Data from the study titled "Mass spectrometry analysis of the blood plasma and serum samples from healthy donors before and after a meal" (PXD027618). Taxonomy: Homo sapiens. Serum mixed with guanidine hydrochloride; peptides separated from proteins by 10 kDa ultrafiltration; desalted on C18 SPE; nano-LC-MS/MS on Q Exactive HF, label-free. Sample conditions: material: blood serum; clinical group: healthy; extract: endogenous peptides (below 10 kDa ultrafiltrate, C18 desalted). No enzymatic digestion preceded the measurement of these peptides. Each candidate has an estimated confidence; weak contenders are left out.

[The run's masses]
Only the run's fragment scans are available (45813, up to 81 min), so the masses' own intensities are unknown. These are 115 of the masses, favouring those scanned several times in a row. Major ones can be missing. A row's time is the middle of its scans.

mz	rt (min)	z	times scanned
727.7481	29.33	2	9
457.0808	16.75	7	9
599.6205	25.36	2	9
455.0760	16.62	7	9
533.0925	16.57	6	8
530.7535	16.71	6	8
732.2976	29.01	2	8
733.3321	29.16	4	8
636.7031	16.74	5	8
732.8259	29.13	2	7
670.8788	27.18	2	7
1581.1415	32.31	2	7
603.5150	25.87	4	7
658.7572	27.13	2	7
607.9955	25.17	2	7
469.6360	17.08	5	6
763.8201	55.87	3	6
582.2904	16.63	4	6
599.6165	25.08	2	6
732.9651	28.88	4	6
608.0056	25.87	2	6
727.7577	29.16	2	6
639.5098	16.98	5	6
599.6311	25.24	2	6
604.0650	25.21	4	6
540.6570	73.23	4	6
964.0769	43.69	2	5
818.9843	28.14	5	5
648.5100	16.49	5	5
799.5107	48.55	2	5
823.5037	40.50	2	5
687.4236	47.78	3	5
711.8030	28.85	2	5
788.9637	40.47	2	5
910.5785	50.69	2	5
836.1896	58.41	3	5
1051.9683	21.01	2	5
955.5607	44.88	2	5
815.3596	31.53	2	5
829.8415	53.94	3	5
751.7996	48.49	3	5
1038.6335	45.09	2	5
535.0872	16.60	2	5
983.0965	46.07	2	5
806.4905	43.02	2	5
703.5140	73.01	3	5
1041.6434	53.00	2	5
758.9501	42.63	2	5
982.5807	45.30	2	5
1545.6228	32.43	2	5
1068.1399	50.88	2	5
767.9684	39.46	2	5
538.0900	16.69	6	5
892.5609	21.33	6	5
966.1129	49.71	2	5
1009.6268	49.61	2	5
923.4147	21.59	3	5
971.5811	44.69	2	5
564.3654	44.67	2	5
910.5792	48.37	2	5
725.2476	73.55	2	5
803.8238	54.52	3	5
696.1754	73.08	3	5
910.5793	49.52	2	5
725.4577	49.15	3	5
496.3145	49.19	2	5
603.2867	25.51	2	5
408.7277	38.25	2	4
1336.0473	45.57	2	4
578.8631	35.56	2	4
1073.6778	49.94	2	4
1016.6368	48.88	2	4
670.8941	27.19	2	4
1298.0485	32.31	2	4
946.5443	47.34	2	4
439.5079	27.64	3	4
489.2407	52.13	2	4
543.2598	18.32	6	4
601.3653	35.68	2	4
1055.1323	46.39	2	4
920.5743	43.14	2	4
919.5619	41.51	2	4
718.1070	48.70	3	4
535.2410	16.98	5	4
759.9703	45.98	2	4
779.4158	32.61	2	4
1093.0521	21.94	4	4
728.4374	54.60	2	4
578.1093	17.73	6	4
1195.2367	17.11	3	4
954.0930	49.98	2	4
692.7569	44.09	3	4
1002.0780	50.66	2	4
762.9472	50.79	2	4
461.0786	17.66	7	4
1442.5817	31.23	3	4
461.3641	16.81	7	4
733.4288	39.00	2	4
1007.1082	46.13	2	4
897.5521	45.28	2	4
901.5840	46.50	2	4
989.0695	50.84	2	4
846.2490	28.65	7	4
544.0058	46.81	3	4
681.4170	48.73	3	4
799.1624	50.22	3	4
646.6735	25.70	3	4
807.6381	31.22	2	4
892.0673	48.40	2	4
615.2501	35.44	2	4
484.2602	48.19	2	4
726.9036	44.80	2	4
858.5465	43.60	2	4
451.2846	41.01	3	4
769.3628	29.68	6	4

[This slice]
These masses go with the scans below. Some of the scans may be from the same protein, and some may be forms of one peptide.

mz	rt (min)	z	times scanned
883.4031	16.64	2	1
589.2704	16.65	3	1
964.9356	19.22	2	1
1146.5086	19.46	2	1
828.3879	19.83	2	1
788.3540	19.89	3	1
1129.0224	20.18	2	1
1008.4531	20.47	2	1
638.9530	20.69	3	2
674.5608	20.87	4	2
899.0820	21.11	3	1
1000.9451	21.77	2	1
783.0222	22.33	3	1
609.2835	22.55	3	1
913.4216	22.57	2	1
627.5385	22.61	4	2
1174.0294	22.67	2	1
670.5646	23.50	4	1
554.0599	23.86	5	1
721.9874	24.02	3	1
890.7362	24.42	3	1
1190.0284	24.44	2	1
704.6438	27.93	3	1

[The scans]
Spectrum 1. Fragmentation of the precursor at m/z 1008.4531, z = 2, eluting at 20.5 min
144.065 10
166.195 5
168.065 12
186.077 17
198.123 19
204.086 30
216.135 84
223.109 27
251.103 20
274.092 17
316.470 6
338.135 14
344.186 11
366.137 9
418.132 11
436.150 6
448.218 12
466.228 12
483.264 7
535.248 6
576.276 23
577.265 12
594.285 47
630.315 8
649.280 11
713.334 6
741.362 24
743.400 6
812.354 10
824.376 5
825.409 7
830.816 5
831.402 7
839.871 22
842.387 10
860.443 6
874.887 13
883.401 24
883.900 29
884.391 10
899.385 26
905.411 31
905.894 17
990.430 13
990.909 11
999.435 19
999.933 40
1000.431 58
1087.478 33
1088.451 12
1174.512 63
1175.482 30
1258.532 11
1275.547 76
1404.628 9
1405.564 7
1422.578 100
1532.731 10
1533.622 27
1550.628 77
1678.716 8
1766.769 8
Ions assigned:
* 1422.578 = y(13)
* 216.135 = internal SK
* 1550.628 = y(14)
* 1275.547 = y(12)
* 1174.512 = y(11)
* 1000.431 = y(9)
* 594.285 = b(5)
* 999.933 = precursor-NH3(2+)
* 1087.478 = y(10)
* 905.411 = b(16)(2+)
* 883.900 = y(16)(2+)+i
* 1533.622 = y(14)-NH3
* 223.109 = a(2)
* 899.385 = y(8)
* 883.401 = y(16)(2+)
* 741.362 = b(6)
* 576.276 = b(5)-H2O
* 839.871 = y(15)(2+)
* 251.103 = b(2)
* 999.435 = precursor-H2O(2+)
* 198.123 = internal SK-H2O
* 338.135 = b(3)
* 874.887 = y(16)-NH3(2+)
* 577.265 = b(5)-NH3
* 466.228 = b(4)
* 448.218 = b(4)-H2O
* 1258.532 = y(12)-NH3
* 649.280 = y(6)
* 842.387 = b(7)
* 884.391 = y(16)(2+)+2i
* 812.354 = y(7)
* 1404.628 = y(13)-H2O
* 1678.716 = y(15)
* 831.402 = y(15)-NH3(2+)
* 1405.564 = y(13)-NH3
* 535.248 = y(5)
* 824.376 = b(7)-H2O
Likeliest peptide: SYSKQFTSSTSYNRGDST
Estimated probability: 0.99

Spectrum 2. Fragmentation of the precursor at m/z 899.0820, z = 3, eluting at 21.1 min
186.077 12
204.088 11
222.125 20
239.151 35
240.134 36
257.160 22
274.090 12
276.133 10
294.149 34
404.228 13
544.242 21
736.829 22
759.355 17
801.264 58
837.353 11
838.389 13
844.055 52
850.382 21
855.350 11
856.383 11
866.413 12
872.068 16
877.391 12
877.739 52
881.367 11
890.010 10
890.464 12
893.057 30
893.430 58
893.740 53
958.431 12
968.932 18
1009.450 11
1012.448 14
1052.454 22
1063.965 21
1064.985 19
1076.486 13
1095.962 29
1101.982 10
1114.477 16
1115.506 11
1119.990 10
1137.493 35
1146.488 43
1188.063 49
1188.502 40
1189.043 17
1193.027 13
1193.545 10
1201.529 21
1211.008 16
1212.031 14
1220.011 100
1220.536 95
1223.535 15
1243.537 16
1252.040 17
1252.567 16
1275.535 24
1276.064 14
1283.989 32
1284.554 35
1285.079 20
Ions assigned:
* 1220.011 = y(21)(2+)
* 893.430 = precursor-NH3(3+)
* 877.739 = precursor-CH4SO(3+)
* 1146.488 = y(20)(2+)
* 240.134 = b(2)-NH3
* 239.151 = b(2)-H2O
* 1137.493 = y(20)-H2O(2+)
* 294.149 = y(2)
* 893.057 = precursor-H2O(3+)
* 1095.962 = y(19)(2+)
* 1275.535 = y(22)-NH3(2+)
* 736.829 = b(13)(2+)
* 1052.454 = y(18)(2+)
* 257.160 = b(2)
* 850.382 = b(8)-NH3
* 544.242 = y(4)
* 1201.529 = b(21)(2+)
* 1063.965 = y(19)-CH4SO(2+)
* 968.932 = b(17)(2+)
* 759.355 = y(6)
* 1211.008 = y(21)-H2O(2+)
* 1223.535 = y(10)
* 1012.448 = b(18)(2+)
* 1076.486 = b(19)(2+)
* 404.228 = b(3)
* 1193.027 = b(21)-NH3(2+)
* 958.431 = y(16)(2+)
* 856.383 = y(22)(3+)
* 1193.545 = b(21)-NH3(2+)+i
* 1119.990 = b(20)(2+)
* 276.133 = y(2)-H2O
Likeliest peptide: KQFTSSTSYNRGDSTFESKSYKM(ox)
Estimated probability: 0.99

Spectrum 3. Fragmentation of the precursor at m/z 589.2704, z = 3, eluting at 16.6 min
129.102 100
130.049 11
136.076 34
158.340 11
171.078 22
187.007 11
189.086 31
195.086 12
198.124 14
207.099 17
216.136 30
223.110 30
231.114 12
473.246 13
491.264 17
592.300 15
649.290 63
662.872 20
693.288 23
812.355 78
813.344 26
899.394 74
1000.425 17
Compared with scan 1, the neutral mass is about 250.10 Da lighter. The peaks in common include that scan's y(6), y(7), y(8) and y(9). Moved by the same mass: that scan's b(6) to 491.264 (b(4) here).
Ions assigned:
* 812.355 = y(7)
* 899.394 = y(8)
* 649.290 = y(6)
* 136.076 = Imm-Y
* 189.086 = y(2)-H2O
* 216.136 = b(2)
* 491.264 = b(4)
* 207.099 = y(2)
* 1000.425 = y(9)
* 592.300 = b(5)
* 198.124 = b(2)-H2O
* 473.246 = b(4)-H2O
Likeliest peptide: SKQFTSSTSYNRGDST
Estimated probability: 0.99

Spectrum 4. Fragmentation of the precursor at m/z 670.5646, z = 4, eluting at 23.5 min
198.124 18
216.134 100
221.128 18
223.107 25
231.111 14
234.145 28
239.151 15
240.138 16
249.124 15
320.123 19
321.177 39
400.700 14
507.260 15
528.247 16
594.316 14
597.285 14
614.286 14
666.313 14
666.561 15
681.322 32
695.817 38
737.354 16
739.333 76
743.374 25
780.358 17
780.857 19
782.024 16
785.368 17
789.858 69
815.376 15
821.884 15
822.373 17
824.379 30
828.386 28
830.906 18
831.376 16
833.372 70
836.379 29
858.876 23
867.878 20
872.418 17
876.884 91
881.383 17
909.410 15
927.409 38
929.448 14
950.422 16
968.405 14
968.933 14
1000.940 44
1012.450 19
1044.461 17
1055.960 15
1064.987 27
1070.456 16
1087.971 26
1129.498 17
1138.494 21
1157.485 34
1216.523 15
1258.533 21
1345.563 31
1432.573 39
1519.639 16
Against scan 2, this peptide measures about 15.99 Da lighter. The peaks in common include scan 2's b(17)(2+) and b(18)(2+). Shifted by that mass, divided by the ion's charge: that scan's y(4) to 528.247, y(6) to 743.374, y(16)(2+) to 950.422, y(18)(2+) to 1044.461, y(19)(2+) to 1087.971.
Ions assigned:
* 1000.940 = y(17)(2+)
* 681.322 = y(12)-H2O(2+)
* 1087.971 = y(19)(2+)
* 743.374 = y(6)
* 1138.494 = y(20)(2+)
* 1012.450 = b(18)(2+)
* 1044.461 = y(18)(2+)
* 780.358 = b(7)
* 872.418 = y(7)
* 1129.498 = y(20)-H2O(2+)
* 822.373 = b(15)-NH3(2+)
* 950.422 = y(16)(2+)
* 240.138 = b(2)-NH3
* 528.247 = y(4)
* 666.561 = precursor-NH3(4+)+i
* 821.884 = b(15)-H2O(2+)
* 239.151 = b(2)-H2O
* 968.933 = b(17)(2+)
* 666.313 = precursor-NH3(4+)
Likeliest peptide: KQFTSSTSYNRGDSTFESKSYKM
Estimated probability: 0.90

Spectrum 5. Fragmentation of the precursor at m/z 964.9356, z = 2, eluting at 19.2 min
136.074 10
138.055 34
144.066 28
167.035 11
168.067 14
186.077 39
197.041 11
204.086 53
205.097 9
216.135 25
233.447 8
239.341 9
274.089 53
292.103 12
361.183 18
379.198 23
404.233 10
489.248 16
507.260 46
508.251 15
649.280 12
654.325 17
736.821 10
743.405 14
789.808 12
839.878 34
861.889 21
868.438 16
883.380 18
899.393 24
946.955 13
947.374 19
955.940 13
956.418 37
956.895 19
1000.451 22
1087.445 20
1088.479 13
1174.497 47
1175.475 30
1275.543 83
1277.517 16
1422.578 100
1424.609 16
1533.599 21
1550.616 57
Compared with scan 1, the neutral mass is about 87.03 Da lighter. Shared peaks include that scan's y(6), y(8), y(9), y(11), y(12), y(13), y(14) and y(15)(2+). Moved by the same mass, divided by the ion's charge: that scan's b(4) to 379.198 (b(3) here), b(5) to 507.260 (b(4) here), b(6) to 654.325 (b(5) here), b(16)(2+) to 861.889 (b(15)(2+) here).
Ions assigned:
* 1422.578 = y(13)
* 1275.543 = y(12)
* 1550.616 = y(14)
* 1174.497 = y(11)
* 507.260 = b(4)
* 956.418 = precursor-NH3(2+)
* 839.878 = y(15)(2+)
* 216.135 = internal SK
* 899.393 = y(8)
* 379.198 = b(3)
* 1000.451 = y(9)
* 861.889 = b(15)(2+)
* 1533.599 = y(14)-NH3
* 1087.445 = y(10)
* 883.380 = y(16)(2+)
* 361.183 = b(3)-H2O
* 654.325 = b(5)
* 489.248 = b(4)-H2O
* 955.940 = precursor-H2O(2+)
* 649.280 = y(6)
* 136.074 = Imm-Y
* 404.233 = internal KQF
Likeliest peptide: YSKQFTSSTSYNRGDST
Estimated probability: 0.99

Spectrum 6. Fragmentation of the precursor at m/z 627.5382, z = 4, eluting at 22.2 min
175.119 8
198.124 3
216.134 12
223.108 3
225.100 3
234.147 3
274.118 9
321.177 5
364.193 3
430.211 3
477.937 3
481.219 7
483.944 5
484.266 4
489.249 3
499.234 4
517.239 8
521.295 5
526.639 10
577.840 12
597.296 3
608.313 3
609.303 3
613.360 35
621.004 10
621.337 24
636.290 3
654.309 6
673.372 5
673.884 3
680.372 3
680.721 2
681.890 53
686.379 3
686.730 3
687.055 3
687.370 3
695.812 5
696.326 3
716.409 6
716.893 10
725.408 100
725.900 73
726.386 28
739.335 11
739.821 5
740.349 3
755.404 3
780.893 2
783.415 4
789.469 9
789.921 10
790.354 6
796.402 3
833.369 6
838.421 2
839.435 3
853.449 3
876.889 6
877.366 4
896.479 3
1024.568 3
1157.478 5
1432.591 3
Ions assigned:
* 216.134 = y(2)-H2O
* 739.335 = y(13)(2+)
* 833.369 = y(15)(2+)
* 876.889 = y(16)(2+)
* 654.309 = b(5)
* 321.177 = y(3)
* 695.812 = y(12)(2+)
* 223.108 = a(2)
* 489.249 = b(4)-H2O
* 234.147 = y(2)
* 597.296 = y(5)
Likeliest peptide: YSKQFTSSTSYNRGDSTFESKS
Estimated probability: 0.90

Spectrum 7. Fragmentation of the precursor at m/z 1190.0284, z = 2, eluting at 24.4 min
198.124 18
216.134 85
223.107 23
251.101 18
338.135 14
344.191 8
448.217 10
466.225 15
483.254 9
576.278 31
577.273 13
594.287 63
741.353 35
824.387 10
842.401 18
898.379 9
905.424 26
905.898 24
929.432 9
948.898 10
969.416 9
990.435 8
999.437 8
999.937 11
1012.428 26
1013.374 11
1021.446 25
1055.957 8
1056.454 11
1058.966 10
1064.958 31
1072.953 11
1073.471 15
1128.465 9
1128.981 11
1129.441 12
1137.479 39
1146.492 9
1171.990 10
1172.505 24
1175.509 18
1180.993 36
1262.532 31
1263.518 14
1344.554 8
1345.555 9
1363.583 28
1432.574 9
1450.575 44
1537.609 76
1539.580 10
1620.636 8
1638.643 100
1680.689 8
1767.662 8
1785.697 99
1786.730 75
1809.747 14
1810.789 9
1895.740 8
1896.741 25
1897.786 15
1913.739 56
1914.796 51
Relative to scan 1, the neutral mass is about 363.15 Da heavier. Recurring here: scan 1's b(2), b(3), b(4), b(5), b(6), b(7) and b(16)(2+). Moved by the same mass: that scan's y(5) to 898.379 (y(8) here), y(6) to 1012.428 (y(9) here), y(7) to 1175.509 (y(10) here), y(8) to 1262.532 (y(11) here), y(9) to 1363.583 (y(12) here).
Ions assigned:
* 1638.643 = y(15)
* 1785.697 = y(16)
* 216.134 = internal SK
* 1537.609 = y(14)
* 594.287 = b(5)
* 1913.739 = y(17)
* 1450.575 = y(13)
* 1137.479 = b(20)(2+)
* 1180.993 = precursor-H2O(2+)
* 741.353 = b(6)
* 1064.958 = y(19)(2+)
* 1262.532 = y(11)
* 576.278 = b(5)-H2O
* 1363.583 = y(12)
* 1012.428 = y(9)
* 905.424 = b(16)(2+)
* 1021.446 = y(18)(2+)
* 1896.741 = y(17)-NH3
* 223.107 = a(2)
* 251.101 = b(2)
* 198.124 = internal SK-H2O
* 1175.509 = y(10)
* 842.401 = b(7)
* 1073.471 = b(19)(2+)+i
* 466.225 = b(4)
* 338.135 = b(3)
* 1809.747 = b(16)
* 1263.518 = y(11)+i
* 577.273 = b(5)-NH3
* 999.937 = b(18)(2+)+i
* 1128.981 = b(20)-NH3(2+)
* 1056.454 = y(19)-NH3(2+)
* 1072.953 = b(19)(2+)
* 448.217 = b(4)-H2O
* 824.387 = b(7)-H2O
* 948.898 = b(17)(2+)
* 1345.555 = y(12)-H2O
* 929.432 = b(8)
* 1146.492 = y(20)(2+)
* 898.379 = y(8)
* 1128.465 = b(20)-H2O(2+)
* 1432.574 = y(13)-H2O
* 1767.662 = y(16)-H2O
* 990.435 = b(18)-H2O(2+)
* 344.191 = internal SKQ
* 1620.636 = y(15)-H2O
* 1895.740 = y(17)-H2O
* 999.437 = b(18)(2+)
* 1055.957 = y(19)-H2O(2+)
Likeliest peptide: SYSKQFTSSTSYNRGDSTFES
Estimated probability: 0.99

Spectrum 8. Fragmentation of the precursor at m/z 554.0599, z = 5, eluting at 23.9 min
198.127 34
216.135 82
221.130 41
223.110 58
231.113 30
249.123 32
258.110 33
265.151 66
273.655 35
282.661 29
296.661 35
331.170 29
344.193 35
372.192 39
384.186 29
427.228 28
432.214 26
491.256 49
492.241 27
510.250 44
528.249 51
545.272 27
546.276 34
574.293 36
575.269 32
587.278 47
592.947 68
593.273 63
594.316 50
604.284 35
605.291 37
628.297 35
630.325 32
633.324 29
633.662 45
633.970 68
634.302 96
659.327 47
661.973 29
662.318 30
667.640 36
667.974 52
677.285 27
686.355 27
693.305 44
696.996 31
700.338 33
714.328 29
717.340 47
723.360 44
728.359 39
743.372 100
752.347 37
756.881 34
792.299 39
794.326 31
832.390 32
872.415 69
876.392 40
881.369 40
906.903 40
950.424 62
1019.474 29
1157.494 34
Relative to scan 4, the neutral mass is about 87.03 Da heavier. The peaks in common include scan 4's y(4), y(6), y(7) and y(16)(2+).
Ions assigned:
* 743.372 = y(6)
* 634.302 = y(16)(3+)+i
* 216.135 = b(2)
* 872.415 = y(7)
* 633.970 = y(16)(3+)
* 950.424 = y(16)(2+)
* 667.974 = y(17)(3+)+i
* 528.249 = y(4)
* 491.256 = b(4)
* 510.250 = y(8)(2+)
* 906.903 = y(15)(2+)
* 372.192 = y(6)(2+)
* 667.640 = y(17)(3+)
* 574.293 = b(5)-H2O
* 344.193 = b(3)
* 604.284 = y(10)(2+)
* 296.661 = b(5)(2+)
* 198.127 = b(2)-H2O
* 575.269 = b(5)-NH3
* 662.318 = b(6)-NH3
* 331.170 = b(6)-H2O(2+)
* 1019.474 = y(8)
* 714.328 = b(13)-NH3(2+)
* 492.241 = internal FESK
* 432.214 = internal ESKS
Likeliest peptide: SKQFTSSTSYNRGDSTFESKSYKM
Estimated probability: 0.99

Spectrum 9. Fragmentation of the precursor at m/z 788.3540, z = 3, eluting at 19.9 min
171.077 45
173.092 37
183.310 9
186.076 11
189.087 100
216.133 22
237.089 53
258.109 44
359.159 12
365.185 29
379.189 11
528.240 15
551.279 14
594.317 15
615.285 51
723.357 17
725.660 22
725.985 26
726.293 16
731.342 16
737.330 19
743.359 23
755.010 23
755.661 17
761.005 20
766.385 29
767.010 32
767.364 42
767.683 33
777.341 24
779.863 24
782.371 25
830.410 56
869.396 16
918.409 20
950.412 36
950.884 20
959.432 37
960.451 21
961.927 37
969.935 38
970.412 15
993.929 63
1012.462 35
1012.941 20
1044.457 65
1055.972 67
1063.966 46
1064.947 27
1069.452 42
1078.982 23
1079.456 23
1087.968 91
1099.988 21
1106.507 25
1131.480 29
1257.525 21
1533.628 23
Ions assigned:
* 189.087 = b(2)
* 1087.968 = y(19)(2+)
* 1055.972 = y(19)-CH4SO(2+)
* 1044.457 = y(18)(2+)
* 993.929 = y(17)(2+)
* 830.410 = y(7)
* 237.089 = y(2)
* 615.285 = y(5)
* 1063.966 = b(19)(2+)
* 171.077 = b(2)-H2O
* 258.109 = b(3)-H2O
* 1069.452 = b(10)
* 961.927 = y(17)-CH4SO(2+)
* 173.092 = y(2)-CH4SO
* 959.432 = y(8)
* 950.412 = y(16)(2+)
* 1012.462 = y(18)-CH4SO(2+)
* 767.010 = precursor-CH4SO(3+)
* 365.185 = y(3)
* 1131.480 = y(20)(2+)
* 725.985 = y(19)(3+)+i
* 1106.507 = y(9)
* 782.371 = precursor-H2O(3+)
* 1533.628 = b(14)
* 743.359 = y(6)
* 1078.982 = y(19)-H2O(2+)
* 1079.456 = y(19)-NH3(2+)
* 216.133 = internal SK
* 725.660 = y(19)(3+)
* 1257.525 = b(12)
* 960.451 = y(8)+i
* 918.409 = b(17)(2+)
* 528.240 = y(4)
* 551.279 = y(5)-CH4SO
* 359.159 = b(4)-H2O
* 379.189 = internal KSY
Likeliest peptide: TSSTSYNRGDSTFESKSYKM(ox)A
Estimated probability: 0.99

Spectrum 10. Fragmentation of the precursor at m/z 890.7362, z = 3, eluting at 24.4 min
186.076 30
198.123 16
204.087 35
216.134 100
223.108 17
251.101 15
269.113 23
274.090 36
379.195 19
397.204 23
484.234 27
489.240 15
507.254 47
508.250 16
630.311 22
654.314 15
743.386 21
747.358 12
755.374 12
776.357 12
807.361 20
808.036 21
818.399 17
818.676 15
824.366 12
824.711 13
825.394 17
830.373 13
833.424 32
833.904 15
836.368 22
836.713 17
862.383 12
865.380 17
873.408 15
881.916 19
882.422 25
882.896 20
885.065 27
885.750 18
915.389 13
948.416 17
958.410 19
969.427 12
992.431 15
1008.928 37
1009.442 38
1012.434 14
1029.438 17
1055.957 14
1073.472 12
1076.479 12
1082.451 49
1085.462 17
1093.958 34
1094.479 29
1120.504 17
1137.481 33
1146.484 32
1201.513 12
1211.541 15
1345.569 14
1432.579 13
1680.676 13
Against scan 6, this peptide measures about 163.06 Da heavier. The peaks in common include that scan's b(5). Moved by the same mass, divided by the ion's charge: scan 6's y(2) to 397.204 (y(3) here), y(3) to 484.234 (y(4) here), y(16)(2+) to 958.410 (y(17)(2+) here).
Ions assigned:
* 216.134 = internal SK
* 1082.451 = y(19)(2+)
* 507.254 = b(4)
* 1009.442 = y(18)(2+)+i
* 1008.928 = y(18)(2+)
* 1093.958 = b(19)(2+)
* 1137.481 = b(20)(2+)
* 1146.484 = y(20)(2+)
* 484.234 = y(4)
* 885.065 = precursor-NH3(3+)
* 269.113 = y(2)
* 397.204 = y(3)
* 836.368 = y(22)(3+)
* 807.361 = y(21)(3+)
* 379.195 = b(3)
* 958.410 = y(17)(2+)
* 836.713 = y(22)(3+)+i
* 948.416 = y(8)
* 223.108 = a(2)
* 825.394 = b(7)-NH3
* 1029.438 = b(18)(2+)
* 1085.462 = b(19)-NH3(2+)
* 1120.504 = y(10)
* 198.123 = internal SK-H2O
* 508.250 = b(4)+i
* 251.101 = b(2)
* 489.240 = b(4)-H2O
* 654.314 = b(5)
* 1012.434 = b(9)-H2O
* 1201.513 = b(21)(2+)
* 755.374 = b(6)
* 824.366 = b(7)-H2O
* 1073.472 = y(19)-H2O(2+)
* 862.383 = y(15)-H2O(2+)
Likeliest peptide: YSKQFTSSTSYNRGDSTFESKSY
Estimated probability: 0.99

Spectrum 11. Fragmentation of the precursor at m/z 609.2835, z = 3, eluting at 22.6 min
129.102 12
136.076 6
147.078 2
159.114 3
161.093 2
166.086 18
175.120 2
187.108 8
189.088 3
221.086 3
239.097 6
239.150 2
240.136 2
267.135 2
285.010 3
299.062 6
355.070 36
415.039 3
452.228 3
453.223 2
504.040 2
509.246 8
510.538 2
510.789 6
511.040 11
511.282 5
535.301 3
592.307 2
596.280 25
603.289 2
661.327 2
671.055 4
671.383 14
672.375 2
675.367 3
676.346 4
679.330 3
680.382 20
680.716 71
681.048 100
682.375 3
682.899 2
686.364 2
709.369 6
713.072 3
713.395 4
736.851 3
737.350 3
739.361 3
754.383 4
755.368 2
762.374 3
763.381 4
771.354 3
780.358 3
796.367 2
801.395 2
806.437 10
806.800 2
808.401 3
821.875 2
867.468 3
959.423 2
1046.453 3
Ions assigned:
* 166.086 = y(1)
* 136.076 = Imm-Y
* 762.374 = b(7)-H2O
* 737.350 = b(13)(2+)+i
* 736.851 = b(13)(2+)
* 771.354 = b(14)-H2O(2+)
* 1046.453 = y(9)
* 679.330 = b(6)
* 796.367 = y(7)
* 240.136 = b(2)-NH3
* 959.423 = y(8)
* 267.135 = y(2)
* 603.289 = precursor-H2O(3+)
* 239.150 = b(2)-H2O
* 821.875 = b(15)-H2O(2+)
* 592.307 = b(5)
* 661.327 = b(6)-H2O
Likeliest peptide: KQFTSSTSYNRGDSTF
Estimated probability: 0.90

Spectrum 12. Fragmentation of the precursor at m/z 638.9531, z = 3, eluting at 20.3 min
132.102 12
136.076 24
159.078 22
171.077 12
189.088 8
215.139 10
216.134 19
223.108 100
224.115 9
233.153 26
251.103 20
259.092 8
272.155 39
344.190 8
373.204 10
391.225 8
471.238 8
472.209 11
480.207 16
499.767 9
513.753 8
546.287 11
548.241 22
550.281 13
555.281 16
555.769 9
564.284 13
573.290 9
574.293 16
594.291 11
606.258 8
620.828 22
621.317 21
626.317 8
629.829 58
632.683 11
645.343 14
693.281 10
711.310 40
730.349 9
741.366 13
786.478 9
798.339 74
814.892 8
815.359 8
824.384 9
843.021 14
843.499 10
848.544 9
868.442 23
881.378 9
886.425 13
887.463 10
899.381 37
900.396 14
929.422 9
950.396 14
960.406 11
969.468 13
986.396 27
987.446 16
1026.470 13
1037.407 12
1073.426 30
Relative to scan 1, this peptide measures about 101.05 Da lighter. The peaks in common include that scan's b(2), b(5) and b(6). Moved by the same mass: that scan's y(7) to 711.310 (y(6) here), y(8) to 798.339 (y(7) here), y(9) to 899.381 (y(8) here).
Ions assigned:
* 223.108 = a(2)
* 798.339 = y(7)
* 711.310 = y(6)
* 899.381 = y(8)
* 1073.426 = y(10)
* 986.396 = y(9)
* 136.076 = Imm-Y
* 548.241 = y(5)
* 251.103 = b(2)
* 900.396 = y(8)+i
* 741.366 = b(6)
* 594.291 = b(5)
* 693.281 = y(6)-H2O
* 881.378 = y(8)-H2O
* 224.115 = a(2)+i
* 824.384 = b(7)-H2O
* 929.422 = b(8)
* 344.190 = internal SKQ
Likeliest peptide: SYSKQFTSSTSYNRGDS
Estimated probability: 0.99

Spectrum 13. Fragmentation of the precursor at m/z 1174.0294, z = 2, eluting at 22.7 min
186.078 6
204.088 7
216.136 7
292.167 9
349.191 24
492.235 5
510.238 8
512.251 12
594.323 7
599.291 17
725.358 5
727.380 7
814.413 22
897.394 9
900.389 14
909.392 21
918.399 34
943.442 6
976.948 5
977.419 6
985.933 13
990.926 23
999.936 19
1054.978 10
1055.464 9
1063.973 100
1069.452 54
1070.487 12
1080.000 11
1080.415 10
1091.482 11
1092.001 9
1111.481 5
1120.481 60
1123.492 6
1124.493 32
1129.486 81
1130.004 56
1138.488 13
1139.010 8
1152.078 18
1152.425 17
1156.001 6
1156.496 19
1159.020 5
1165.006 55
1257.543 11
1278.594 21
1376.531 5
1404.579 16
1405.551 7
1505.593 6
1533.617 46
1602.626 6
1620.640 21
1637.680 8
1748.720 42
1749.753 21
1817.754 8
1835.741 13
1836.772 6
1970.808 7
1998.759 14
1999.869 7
Relative to scan 9, this peptide measures about 16.00 Da lighter. Shared peaks include that scan's b(10), b(12), b(14), b(17)(2+) and b(19)(2+). Moved by the same mass: scan 9's y(3) to 349.191, y(4) to 512.251, y(5) to 599.291, y(6) to 727.380, y(7) to 814.413.
Ions assigned:
* 1063.973 = b(19)(2+)
* 1129.486 = b(20)(2+)
* 1120.481 = b(20)-H2O(2+)
* 1130.004 = b(20)(2+)+i
* 1165.006 = precursor-H2O(2+)
* 1069.452 = b(10)
* 1533.617 = b(14)
* 1748.720 = b(16)
* 918.399 = b(17)(2+)
* 349.191 = y(3)
* 990.926 = b(18)-H2O(2+)
* 814.413 = y(7)
* 909.392 = b(17)-H2O(2+)
* 1278.594 = y(11)
* 1620.640 = b(15)
* 1749.753 = b(16)+i
* 999.936 = b(18)(2+)
* 1156.496 = b(11)
* 599.291 = y(5)
* 1404.579 = b(13)
* 1835.741 = b(17)
* 985.933 = y(17)(2+)
* 1138.488 = b(11)-H2O
* 512.251 = y(4)
* 1080.000 = y(19)(2+)
* 1257.543 = b(12)
* 1054.978 = b(19)-H2O(2+)
* 292.167 = internal YK
* 897.394 = b(8)
* 1055.464 = b(19)-NH3(2+)
* 510.238 = internal SYKM
* 1817.754 = b(17)-H2O
* 727.380 = y(6)
* 1970.808 = y(17)
* 216.136 = internal SK
* 1602.626 = b(15)-H2O
* 943.442 = y(8)
* 1123.492 = y(20)(2+)
* 1836.772 = b(17)+i
* 977.419 = y(17)-NH3(2+)
* 492.235 = internal FESK
* 976.948 = y(17)-H2O(2+)
Likeliest peptide: TSSTSYNRGDSTFESKSYKMA
Estimated probability: 0.99

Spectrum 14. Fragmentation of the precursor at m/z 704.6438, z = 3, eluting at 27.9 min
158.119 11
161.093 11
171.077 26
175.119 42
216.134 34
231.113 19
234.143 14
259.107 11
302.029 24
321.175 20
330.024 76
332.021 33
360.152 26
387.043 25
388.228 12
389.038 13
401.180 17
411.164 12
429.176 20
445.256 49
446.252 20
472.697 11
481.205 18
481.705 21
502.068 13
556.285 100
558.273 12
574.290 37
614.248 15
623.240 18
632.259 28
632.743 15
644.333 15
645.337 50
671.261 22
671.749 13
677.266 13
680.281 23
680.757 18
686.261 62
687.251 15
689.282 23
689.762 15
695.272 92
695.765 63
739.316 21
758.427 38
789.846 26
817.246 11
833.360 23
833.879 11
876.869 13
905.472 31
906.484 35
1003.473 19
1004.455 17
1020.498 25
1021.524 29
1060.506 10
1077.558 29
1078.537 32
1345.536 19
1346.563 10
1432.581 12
Compared with scan 6, this peptide measures about 395.21 Da lighter. Recurring here: that scan's y(2), y(3), y(15)(2+) and y(16)(2+).
Ions assigned:
* 216.134 = y(2)-H2O
* 360.152 = b(3)
* 789.846 = y(14)(2+)
* 833.360 = y(15)(2+)
* 739.316 = y(13)(2+)
* 429.176 = b(4)-H2O
* 321.175 = y(3)
* 231.113 = a(2)
* 234.143 = y(2)
* 876.869 = y(16)(2+)
* 259.107 = b(2)
* 161.093 = y(3)(2+)
Likeliest peptide: (pyro)-QFTSSTSYNRGDSTFESKS
Estimated probability: 0.90

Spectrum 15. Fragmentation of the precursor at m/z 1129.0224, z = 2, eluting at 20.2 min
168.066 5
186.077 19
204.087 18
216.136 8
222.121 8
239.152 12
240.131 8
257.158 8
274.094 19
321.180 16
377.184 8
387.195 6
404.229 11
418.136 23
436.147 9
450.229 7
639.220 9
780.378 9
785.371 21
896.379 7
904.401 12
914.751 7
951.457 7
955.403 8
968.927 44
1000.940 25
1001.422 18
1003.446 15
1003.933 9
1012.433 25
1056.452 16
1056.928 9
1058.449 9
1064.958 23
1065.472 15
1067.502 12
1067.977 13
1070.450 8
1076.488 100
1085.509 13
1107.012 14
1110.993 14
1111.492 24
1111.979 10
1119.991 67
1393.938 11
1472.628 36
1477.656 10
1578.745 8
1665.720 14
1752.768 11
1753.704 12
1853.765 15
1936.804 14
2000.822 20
Compared with scan 4, this peptide measures about 422.20 Da lighter. The peaks in common include that scan's b(17)(2+) and b(18)(2+). Moved by the same mass: that scan's y(6) to 321.180 (y(3) here), y(7) to 450.229 (y(4) here).
Ions assigned:
* 1076.488 = b(19)(2+)
* 1119.991 = precursor-H2O(2+)
* 968.927 = b(17)(2+)
* 1472.628 = b(13)
* 1000.940 = y(18)(2+)
* 1012.433 = b(18)(2+)
* 1064.958 = y(19)(2+)
* 785.371 = y(7)
* 2000.822 = y(18)
* 321.180 = y(3)
* 1056.452 = y(19)-NH3(2+)
* 1065.472 = y(19)(2+)+i
* 1003.446 = b(18)-H2O(2+)
* 1853.765 = y(17)
* 1936.804 = b(17)
* 1665.720 = y(15)
* 1067.977 = b(19)-NH3(2+)
* 239.152 = b(2)-H2O
* 1067.502 = b(19)-H2O(2+)
* 904.401 = b(16)(2+)
* 1752.768 = y(16)
* 404.229 = b(3)
* 1477.656 = y(13)
* 780.378 = b(7)
* 1003.933 = b(18)-NH3(2+)
* 240.131 = b(2)-NH3
* 216.136 = y(2)-H2O
* 1578.745 = y(14)
* 257.158 = b(2)
* 377.184 = internal QFT
* 450.229 = y(4)
* 387.195 = b(3)-NH3
Likeliest peptide: KQFTSSTSYNRGDSTFESKS
Estimated probability: 0.99

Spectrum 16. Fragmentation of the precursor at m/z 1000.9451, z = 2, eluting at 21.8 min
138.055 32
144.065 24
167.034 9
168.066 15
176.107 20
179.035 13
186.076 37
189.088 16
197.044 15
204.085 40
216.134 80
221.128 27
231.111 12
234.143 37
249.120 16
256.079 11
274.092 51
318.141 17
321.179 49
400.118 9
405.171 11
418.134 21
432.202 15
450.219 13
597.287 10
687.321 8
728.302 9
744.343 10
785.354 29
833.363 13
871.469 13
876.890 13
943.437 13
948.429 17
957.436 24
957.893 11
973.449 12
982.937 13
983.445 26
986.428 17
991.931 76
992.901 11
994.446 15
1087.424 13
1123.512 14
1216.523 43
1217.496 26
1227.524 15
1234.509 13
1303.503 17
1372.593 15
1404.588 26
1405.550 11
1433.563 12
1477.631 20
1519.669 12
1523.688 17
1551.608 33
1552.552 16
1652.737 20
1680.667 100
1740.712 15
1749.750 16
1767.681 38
Compared with scan 15, this peptide measures about 256.15 Da lighter. The peaks in common include that scan's y(3), y(4), y(7) and y(13). Moved by the same mass, divided by the ion's charge: that scan's b(17) to 1680.667 (b(15) here), b(19)(2+) to 948.429 (b(17)(2+) here).
Ions assigned:
* 1680.667 = b(15)
* 216.134 = y(2)-H2O
* 991.931 = precursor-H2O(2+)
* 321.179 = y(3)
* 1216.523 = b(11)
* 1767.681 = b(16)
* 234.143 = y(2)
* 1551.608 = b(14)
* 785.354 = y(7)
* 221.128 = a(2)
* 1404.588 = b(13)
* 957.436 = y(9)
* 1477.631 = y(13)
* 948.429 = b(17)(2+)
* 318.141 = b(3)-H2O
* 1303.503 = b(12)
* 249.120 = b(2)
* 1749.750 = b(16)-H2O
* 189.088 = internal TS
* 432.202 = y(4)-H2O
* 1227.524 = y(11)
* 1372.593 = y(12)-H2O
* 876.890 = y(16)(2+)
* 450.219 = y(4)
* 833.363 = y(15)(2+)
* 231.111 = b(2)-H2O
* 405.171 = b(4)-H2O
* 597.287 = y(5)
* 687.321 = y(12)-NH3(2+)
Likeliest peptide: FTSSTSYNRGDSTFESKS
Estimated probability: 0.99

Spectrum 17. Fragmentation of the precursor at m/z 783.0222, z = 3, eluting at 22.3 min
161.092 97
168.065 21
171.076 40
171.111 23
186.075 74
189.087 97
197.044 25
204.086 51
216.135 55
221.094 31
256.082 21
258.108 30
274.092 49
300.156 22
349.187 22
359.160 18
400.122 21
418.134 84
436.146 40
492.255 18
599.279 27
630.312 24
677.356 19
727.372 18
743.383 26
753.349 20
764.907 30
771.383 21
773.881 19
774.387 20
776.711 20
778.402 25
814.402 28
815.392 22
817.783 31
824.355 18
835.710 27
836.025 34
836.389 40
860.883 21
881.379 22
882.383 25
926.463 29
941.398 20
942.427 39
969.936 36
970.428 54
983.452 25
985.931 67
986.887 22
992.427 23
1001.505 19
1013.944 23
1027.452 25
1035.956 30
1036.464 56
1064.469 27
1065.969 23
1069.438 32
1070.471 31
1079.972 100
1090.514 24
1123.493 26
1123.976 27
The same neutral mass as scan 13, at another charge and at about the same time. Recurring here: scan 13's b(10), y(3), y(5), y(6), y(7), y(17)(2+) and y(20)(2+).
Ions assigned:
* 1079.972 = y(19)(2+)
* 189.087 = b(2)
* 161.092 = a(2)
* 985.931 = y(17)(2+)
* 1036.464 = y(18)(2+)
* 171.076 = b(2)-H2O
* 942.427 = y(16)(2+)
* 1069.438 = b(10)
* 221.094 = y(2)
* 258.108 = b(3)-H2O
* 814.402 = y(7)
* 599.279 = y(5)
* 1123.976 = y(20)(2+)+i
* 1123.493 = y(20)(2+)
* 1027.452 = y(18)-H2O(2+)
* 1090.514 = y(9)
* 349.187 = y(3)
* 815.392 = y(7)+i
* 860.883 = y(15)(2+)
* 359.160 = b(4)-H2O
* 727.372 = y(6)
Likeliest peptide: TSSTSYNRGDSTFESKSYKMA
Estimated probability: 0.99

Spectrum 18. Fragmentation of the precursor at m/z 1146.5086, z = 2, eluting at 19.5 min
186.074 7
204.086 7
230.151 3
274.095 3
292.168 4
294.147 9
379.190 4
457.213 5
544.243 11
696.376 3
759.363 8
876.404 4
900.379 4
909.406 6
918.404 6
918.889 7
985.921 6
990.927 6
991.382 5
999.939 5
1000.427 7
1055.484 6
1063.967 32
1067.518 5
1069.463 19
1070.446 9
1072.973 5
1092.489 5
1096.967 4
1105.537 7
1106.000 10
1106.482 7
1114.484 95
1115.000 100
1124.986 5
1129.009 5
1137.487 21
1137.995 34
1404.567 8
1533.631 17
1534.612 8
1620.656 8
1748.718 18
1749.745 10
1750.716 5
Against scan 9, the neutral mass is about 71.04 Da lighter. Recurring here: that scan's b(10), b(14), b(17)(2+) and b(19)(2+). Shifted by that mass: scan 9's y(3) to 294.147 (y(2) here), y(4) to 457.213 (y(3) here), y(5) to 544.243 (y(4) here), y(7) to 759.363 (y(6) here).
Ions assigned:
* 1137.995 = precursor-NH3(2+)
* 1063.967 = b(19)(2+)
* 1137.487 = precursor-H2O(2+)
* 1069.463 = b(10)
* 1748.718 = b(16)
* 1533.631 = b(14)
* 544.243 = y(4)
* 1749.745 = b(16)+i
* 294.147 = y(2)
* 1534.612 = b(14)+i
* 759.363 = y(6)
* 1404.567 = b(13)
* 1620.656 = b(15)
* 1000.427 = y(17)-NH3(2+)
* 990.927 = b(18)-H2O(2+)
* 909.406 = b(17)-H2O(2+)
* 1055.484 = b(19)-NH3(2+)
* 918.404 = b(17)(2+)
* 457.213 = y(3)
* 999.939 = b(18)(2+)
* 991.382 = b(18)-NH3(2+)
* 292.168 = internal YK
* 379.190 = internal KSY
* 230.151 = y(2)-CH4SO
Likeliest peptide: TSSTSYNRGDSTFESKSYKM(ox)
Estimated probability: 0.90

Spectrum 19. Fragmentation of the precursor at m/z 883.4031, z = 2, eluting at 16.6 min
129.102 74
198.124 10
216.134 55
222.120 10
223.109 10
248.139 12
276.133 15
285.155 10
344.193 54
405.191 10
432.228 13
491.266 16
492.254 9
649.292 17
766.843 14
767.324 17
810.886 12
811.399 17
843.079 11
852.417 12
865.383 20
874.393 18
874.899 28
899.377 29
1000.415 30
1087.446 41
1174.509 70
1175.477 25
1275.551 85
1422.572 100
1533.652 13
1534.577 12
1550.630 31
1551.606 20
Same neutral mass as scan 3, in a different charge state and at about the same time. Recurring here: scan 3's b(2), b(4), y(6), y(8) and y(9).
Ions assigned:
* 1422.572 = y(13)
* 1275.551 = y(12)
* 1174.509 = y(11)
* 216.134 = b(2)
* 344.193 = b(3)
* 1087.446 = y(10)
* 1550.630 = y(14)
* 1000.415 = y(9)
* 899.377 = y(8)
* 874.899 = precursor-NH3(2+)
* 874.393 = precursor-H2O(2+)
* 649.292 = y(6)
* 767.324 = y(14)-NH3(2+)
* 491.266 = b(4)
* 276.133 = internal QF
* 766.843 = y(14)-H2O(2+)
* 1533.652 = y(14)-NH3
* 248.139 = internal QF-CO
* 198.124 = b(2)-H2O
Likeliest peptide: SKQFTSSTSYNRGDST
Estimated probability: 0.99

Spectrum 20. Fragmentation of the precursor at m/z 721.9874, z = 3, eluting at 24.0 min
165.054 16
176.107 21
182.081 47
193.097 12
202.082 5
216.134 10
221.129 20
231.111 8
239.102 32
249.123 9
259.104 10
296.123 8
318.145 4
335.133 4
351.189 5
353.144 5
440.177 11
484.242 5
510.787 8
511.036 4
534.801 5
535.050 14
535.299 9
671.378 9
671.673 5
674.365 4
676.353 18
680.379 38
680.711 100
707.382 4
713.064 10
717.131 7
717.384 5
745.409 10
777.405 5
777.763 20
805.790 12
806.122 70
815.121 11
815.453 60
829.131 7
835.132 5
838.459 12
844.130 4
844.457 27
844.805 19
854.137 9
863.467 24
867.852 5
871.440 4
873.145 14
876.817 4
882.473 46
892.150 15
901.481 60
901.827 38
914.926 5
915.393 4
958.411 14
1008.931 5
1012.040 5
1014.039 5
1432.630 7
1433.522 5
Against scan 16, this peptide measures about 163.06 Da heavier. The peaks in common include scan 16's b(2). Moved by the same mass, divided by the ion's charge: scan 16's y(3) to 484.242 (y(4) here), y(16)(2+) to 958.411 (y(17)(2+) here).
Ions assigned:
* 182.081 = y(1)
* 221.129 = a(2)
* 958.411 = y(17)(2+)
* 249.123 = b(2)
* 231.111 = b(2)-H2O
* 914.926 = y(16)(2+)
* 484.242 = y(4)
* 1008.931 = y(18)(2+)
* 318.145 = b(3)-H2O
Likeliest peptide: FTSSTSYNRGDSTFESKSY
Estimated probability: 0.90

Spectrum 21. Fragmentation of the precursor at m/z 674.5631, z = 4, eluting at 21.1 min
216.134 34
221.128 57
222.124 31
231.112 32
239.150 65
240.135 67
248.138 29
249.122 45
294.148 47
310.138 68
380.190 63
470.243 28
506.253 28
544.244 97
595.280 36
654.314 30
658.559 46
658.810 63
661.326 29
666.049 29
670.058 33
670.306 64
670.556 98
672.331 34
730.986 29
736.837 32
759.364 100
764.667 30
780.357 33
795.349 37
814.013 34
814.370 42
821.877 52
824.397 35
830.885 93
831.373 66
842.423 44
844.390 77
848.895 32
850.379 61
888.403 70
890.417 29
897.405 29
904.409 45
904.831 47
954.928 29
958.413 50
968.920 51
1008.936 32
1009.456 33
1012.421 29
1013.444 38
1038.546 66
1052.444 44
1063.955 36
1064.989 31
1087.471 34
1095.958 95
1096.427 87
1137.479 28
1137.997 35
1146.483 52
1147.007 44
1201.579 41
The same neutral mass as scan 2, in a different charge state and at about the same time. Shared peaks include scan 2's b(17)(2+), y(2), y(4), y(6), y(16)(2+), y(18)(2+), y(19)(2+) and y(20)(2+).
Ions assigned:
* 759.364 = y(6)
* 670.556 = precursor-NH3(4+)+i
* 544.244 = y(4)
* 1095.958 = y(19)(2+)
* 830.885 = b(15)(2+)
* 888.403 = y(7)
* 240.135 = b(2)-NH3
* 831.373 = b(15)(2+)+i
* 239.150 = b(2)-H2O
* 670.306 = precursor-NH3(4+)
* 658.810 = precursor-CH4SO(4+)+i
* 380.190 = y(6)(2+)
* 850.379 = b(8)-NH3
* 221.128 = internal FT-CO
* 1146.483 = y(20)(2+)
* 821.877 = b(15)-H2O(2+)
* 968.920 = b(17)(2+)
* 958.413 = y(16)(2+)
* 294.148 = y(2)
* 658.559 = precursor-CH4SO(4+)
* 904.409 = b(16)(2+)
* 249.122 = internal FT
* 1052.444 = y(18)(2+)
* 1201.579 = b(21)(2+)
* 1013.444 = b(9)-NH3
* 1137.997 = y(20)-NH3(2+)
* 824.397 = y(14)-H2O(2+)
* 672.331 = y(5)
* 1087.471 = y(19)-NH3(2+)
* 216.134 = internal SK
* 670.058 = precursor-H2O(4+)
* 780.357 = b(14)(2+)
* 231.112 = internal FT-H2O
* 1008.936 = y(17)(2+)
* 736.837 = b(13)(2+)
* 764.667 = y(20)(3+)
* 654.314 = y(5)-H2O
* 730.986 = y(19)(3+)
* 661.326 = b(6)-H2O
* 1012.421 = b(18)(2+)
* 1137.479 = y(20)-H2O(2+)
Likeliest peptide: KQFTSSTSYNRGDSTFESKSYKM(ox)
Estimated probability: 0.99

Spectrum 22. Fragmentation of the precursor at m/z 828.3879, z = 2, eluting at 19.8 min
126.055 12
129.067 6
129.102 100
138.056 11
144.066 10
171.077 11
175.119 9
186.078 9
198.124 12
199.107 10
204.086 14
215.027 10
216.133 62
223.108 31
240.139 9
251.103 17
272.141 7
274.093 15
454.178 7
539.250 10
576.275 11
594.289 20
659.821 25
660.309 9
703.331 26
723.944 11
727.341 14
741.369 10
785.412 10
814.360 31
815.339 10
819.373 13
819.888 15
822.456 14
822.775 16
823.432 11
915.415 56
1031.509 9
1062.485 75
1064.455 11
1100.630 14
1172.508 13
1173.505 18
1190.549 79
Relative to scan 12, the neutral mass is about 259.08 Da lighter. Shared peaks include scan 12's b(2), b(5) and b(6). Moved by the same mass: that scan's y(7) to 539.250 (y(4) here), y(10) to 814.360 (y(7) here).
Ions assigned:
* 1190.549 = y(10)
* 1062.485 = y(9)
* 216.133 = internal SK
* 915.415 = y(8)
* 814.360 = y(7)
* 223.108 = a(2)
* 703.331 = y(12)(2+)
* 659.821 = y(11)(2+)
* 594.289 = b(5)
* 1173.505 = y(10)-NH3
* 251.103 = b(2)
* 819.888 = precursor-NH3(2+)
* 727.341 = y(6)
* 1172.508 = y(10)-H2O
* 819.373 = precursor-H2O(2+)
* 198.124 = internal SK-H2O
* 576.275 = b(5)-H2O
* 741.369 = b(6)
* 539.250 = y(4)
* 175.119 = y(1)
* 272.141 = y(2)-NH3
Likeliest peptide: SYSKQFTSSTSYNR
Estimated probability: 0.99

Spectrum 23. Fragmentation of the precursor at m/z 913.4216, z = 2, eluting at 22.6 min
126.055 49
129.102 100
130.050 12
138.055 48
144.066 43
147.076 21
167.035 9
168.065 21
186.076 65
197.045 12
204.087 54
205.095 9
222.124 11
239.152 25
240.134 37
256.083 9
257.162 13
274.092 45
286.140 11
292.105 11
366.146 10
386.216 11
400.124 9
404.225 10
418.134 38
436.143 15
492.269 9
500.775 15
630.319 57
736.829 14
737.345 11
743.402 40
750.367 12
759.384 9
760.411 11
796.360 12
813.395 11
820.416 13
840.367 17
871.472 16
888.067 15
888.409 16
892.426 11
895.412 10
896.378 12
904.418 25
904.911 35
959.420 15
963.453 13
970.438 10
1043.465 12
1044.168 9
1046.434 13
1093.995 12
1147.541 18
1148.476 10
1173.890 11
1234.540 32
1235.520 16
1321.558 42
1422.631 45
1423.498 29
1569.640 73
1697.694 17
The same neutral mass as scan 11, in a different charge state and at about the same time. Recurring here: scan 11's y(7), y(8) and y(9).
Ions assigned:
* 1569.640 = y(14)
* 1422.631 = y(13)
* 1321.558 = y(12)
* 240.134 = b(2)-NH3
* 904.911 = precursor-NH3(2+)
* 1234.540 = y(11)
* 904.418 = precursor-H2O(2+)
* 239.152 = b(2)-H2O
* 1147.541 = y(10)
* 1697.694 = y(15)
* 840.367 = y(15)-H2O(2+)
* 959.420 = y(8)
* 736.829 = b(13)(2+)
* 257.162 = b(2)
* 1046.434 = y(9)
* 796.360 = y(7)
* 386.216 = b(3)-H2O
* 404.225 = b(3)
Likeliest peptide: KQFTSSTSYNRGDSTF
Estimated probability: 0.99

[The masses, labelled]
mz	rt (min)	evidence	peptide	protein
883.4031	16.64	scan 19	SKQFTSSTSYNRGDST	FGA
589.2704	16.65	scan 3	SKQFTSSTSYNRGDST	FGA
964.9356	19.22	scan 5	YSKQFTSSTSYNRGDST	FGA
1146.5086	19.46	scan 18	TSSTSYNRGDSTFESKSYKM(ox)	FGA
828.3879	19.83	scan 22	SYSKQFTSSTSYNR	FGA
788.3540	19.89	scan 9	TSSTSYNRGDSTFESKSYKM(ox)A	FGA
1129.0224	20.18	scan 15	KQFTSSTSYNRGDSTFESKS	FGA
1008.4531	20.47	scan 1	SYSKQFTSSTSYNRGDST	FGA
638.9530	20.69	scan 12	SYSKQFTSSTSYNRGDS	FGA
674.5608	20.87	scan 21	KQFTSSTSYNRGDSTFESKSYKM(ox)	FGA
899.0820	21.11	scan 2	KQFTSSTSYNRGDSTFESKSYKM(ox)	FGA
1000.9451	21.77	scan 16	FTSSTSYNRGDSTFESKS	FGA
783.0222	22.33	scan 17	TSSTSYNRGDSTFESKSYKMA	FGA
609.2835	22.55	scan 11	KQFTSSTSYNRGDSTF	FGA
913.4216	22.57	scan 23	KQFTSSTSYNRGDSTF	FGA
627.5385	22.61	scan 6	YSKQFTSSTSYNRGDSTFESKS	FGA
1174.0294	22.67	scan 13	TSSTSYNRGDSTFESKSYKMA	FGA
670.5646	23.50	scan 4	KQFTSSTSYNRGDSTFESKSYKM	FGA
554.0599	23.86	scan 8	SKQFTSSTSYNRGDSTFESKSYKM	FGA
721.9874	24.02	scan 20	FTSSTSYNRGDSTFESKSY	FGA
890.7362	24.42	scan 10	YSKQFTSSTSYNRGDSTFESKSY	FGA
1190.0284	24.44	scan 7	SYSKQFTSSTSYNRGDSTFES	FGA
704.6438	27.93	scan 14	(pyro)-QFTSSTSYNRGDSTFESKS	FGA

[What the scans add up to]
- Scans 1, 2, 3, 4, 5, 6, 7, 8, 9, 10, 11, 12, 13, 14, 15, 16, 17, 18, 19, 20, 21, 22 and 23: 17 peptides of Fibrinogen alpha chain (FGA, P02671). These scans cover residues 578-604 of its 866 residues.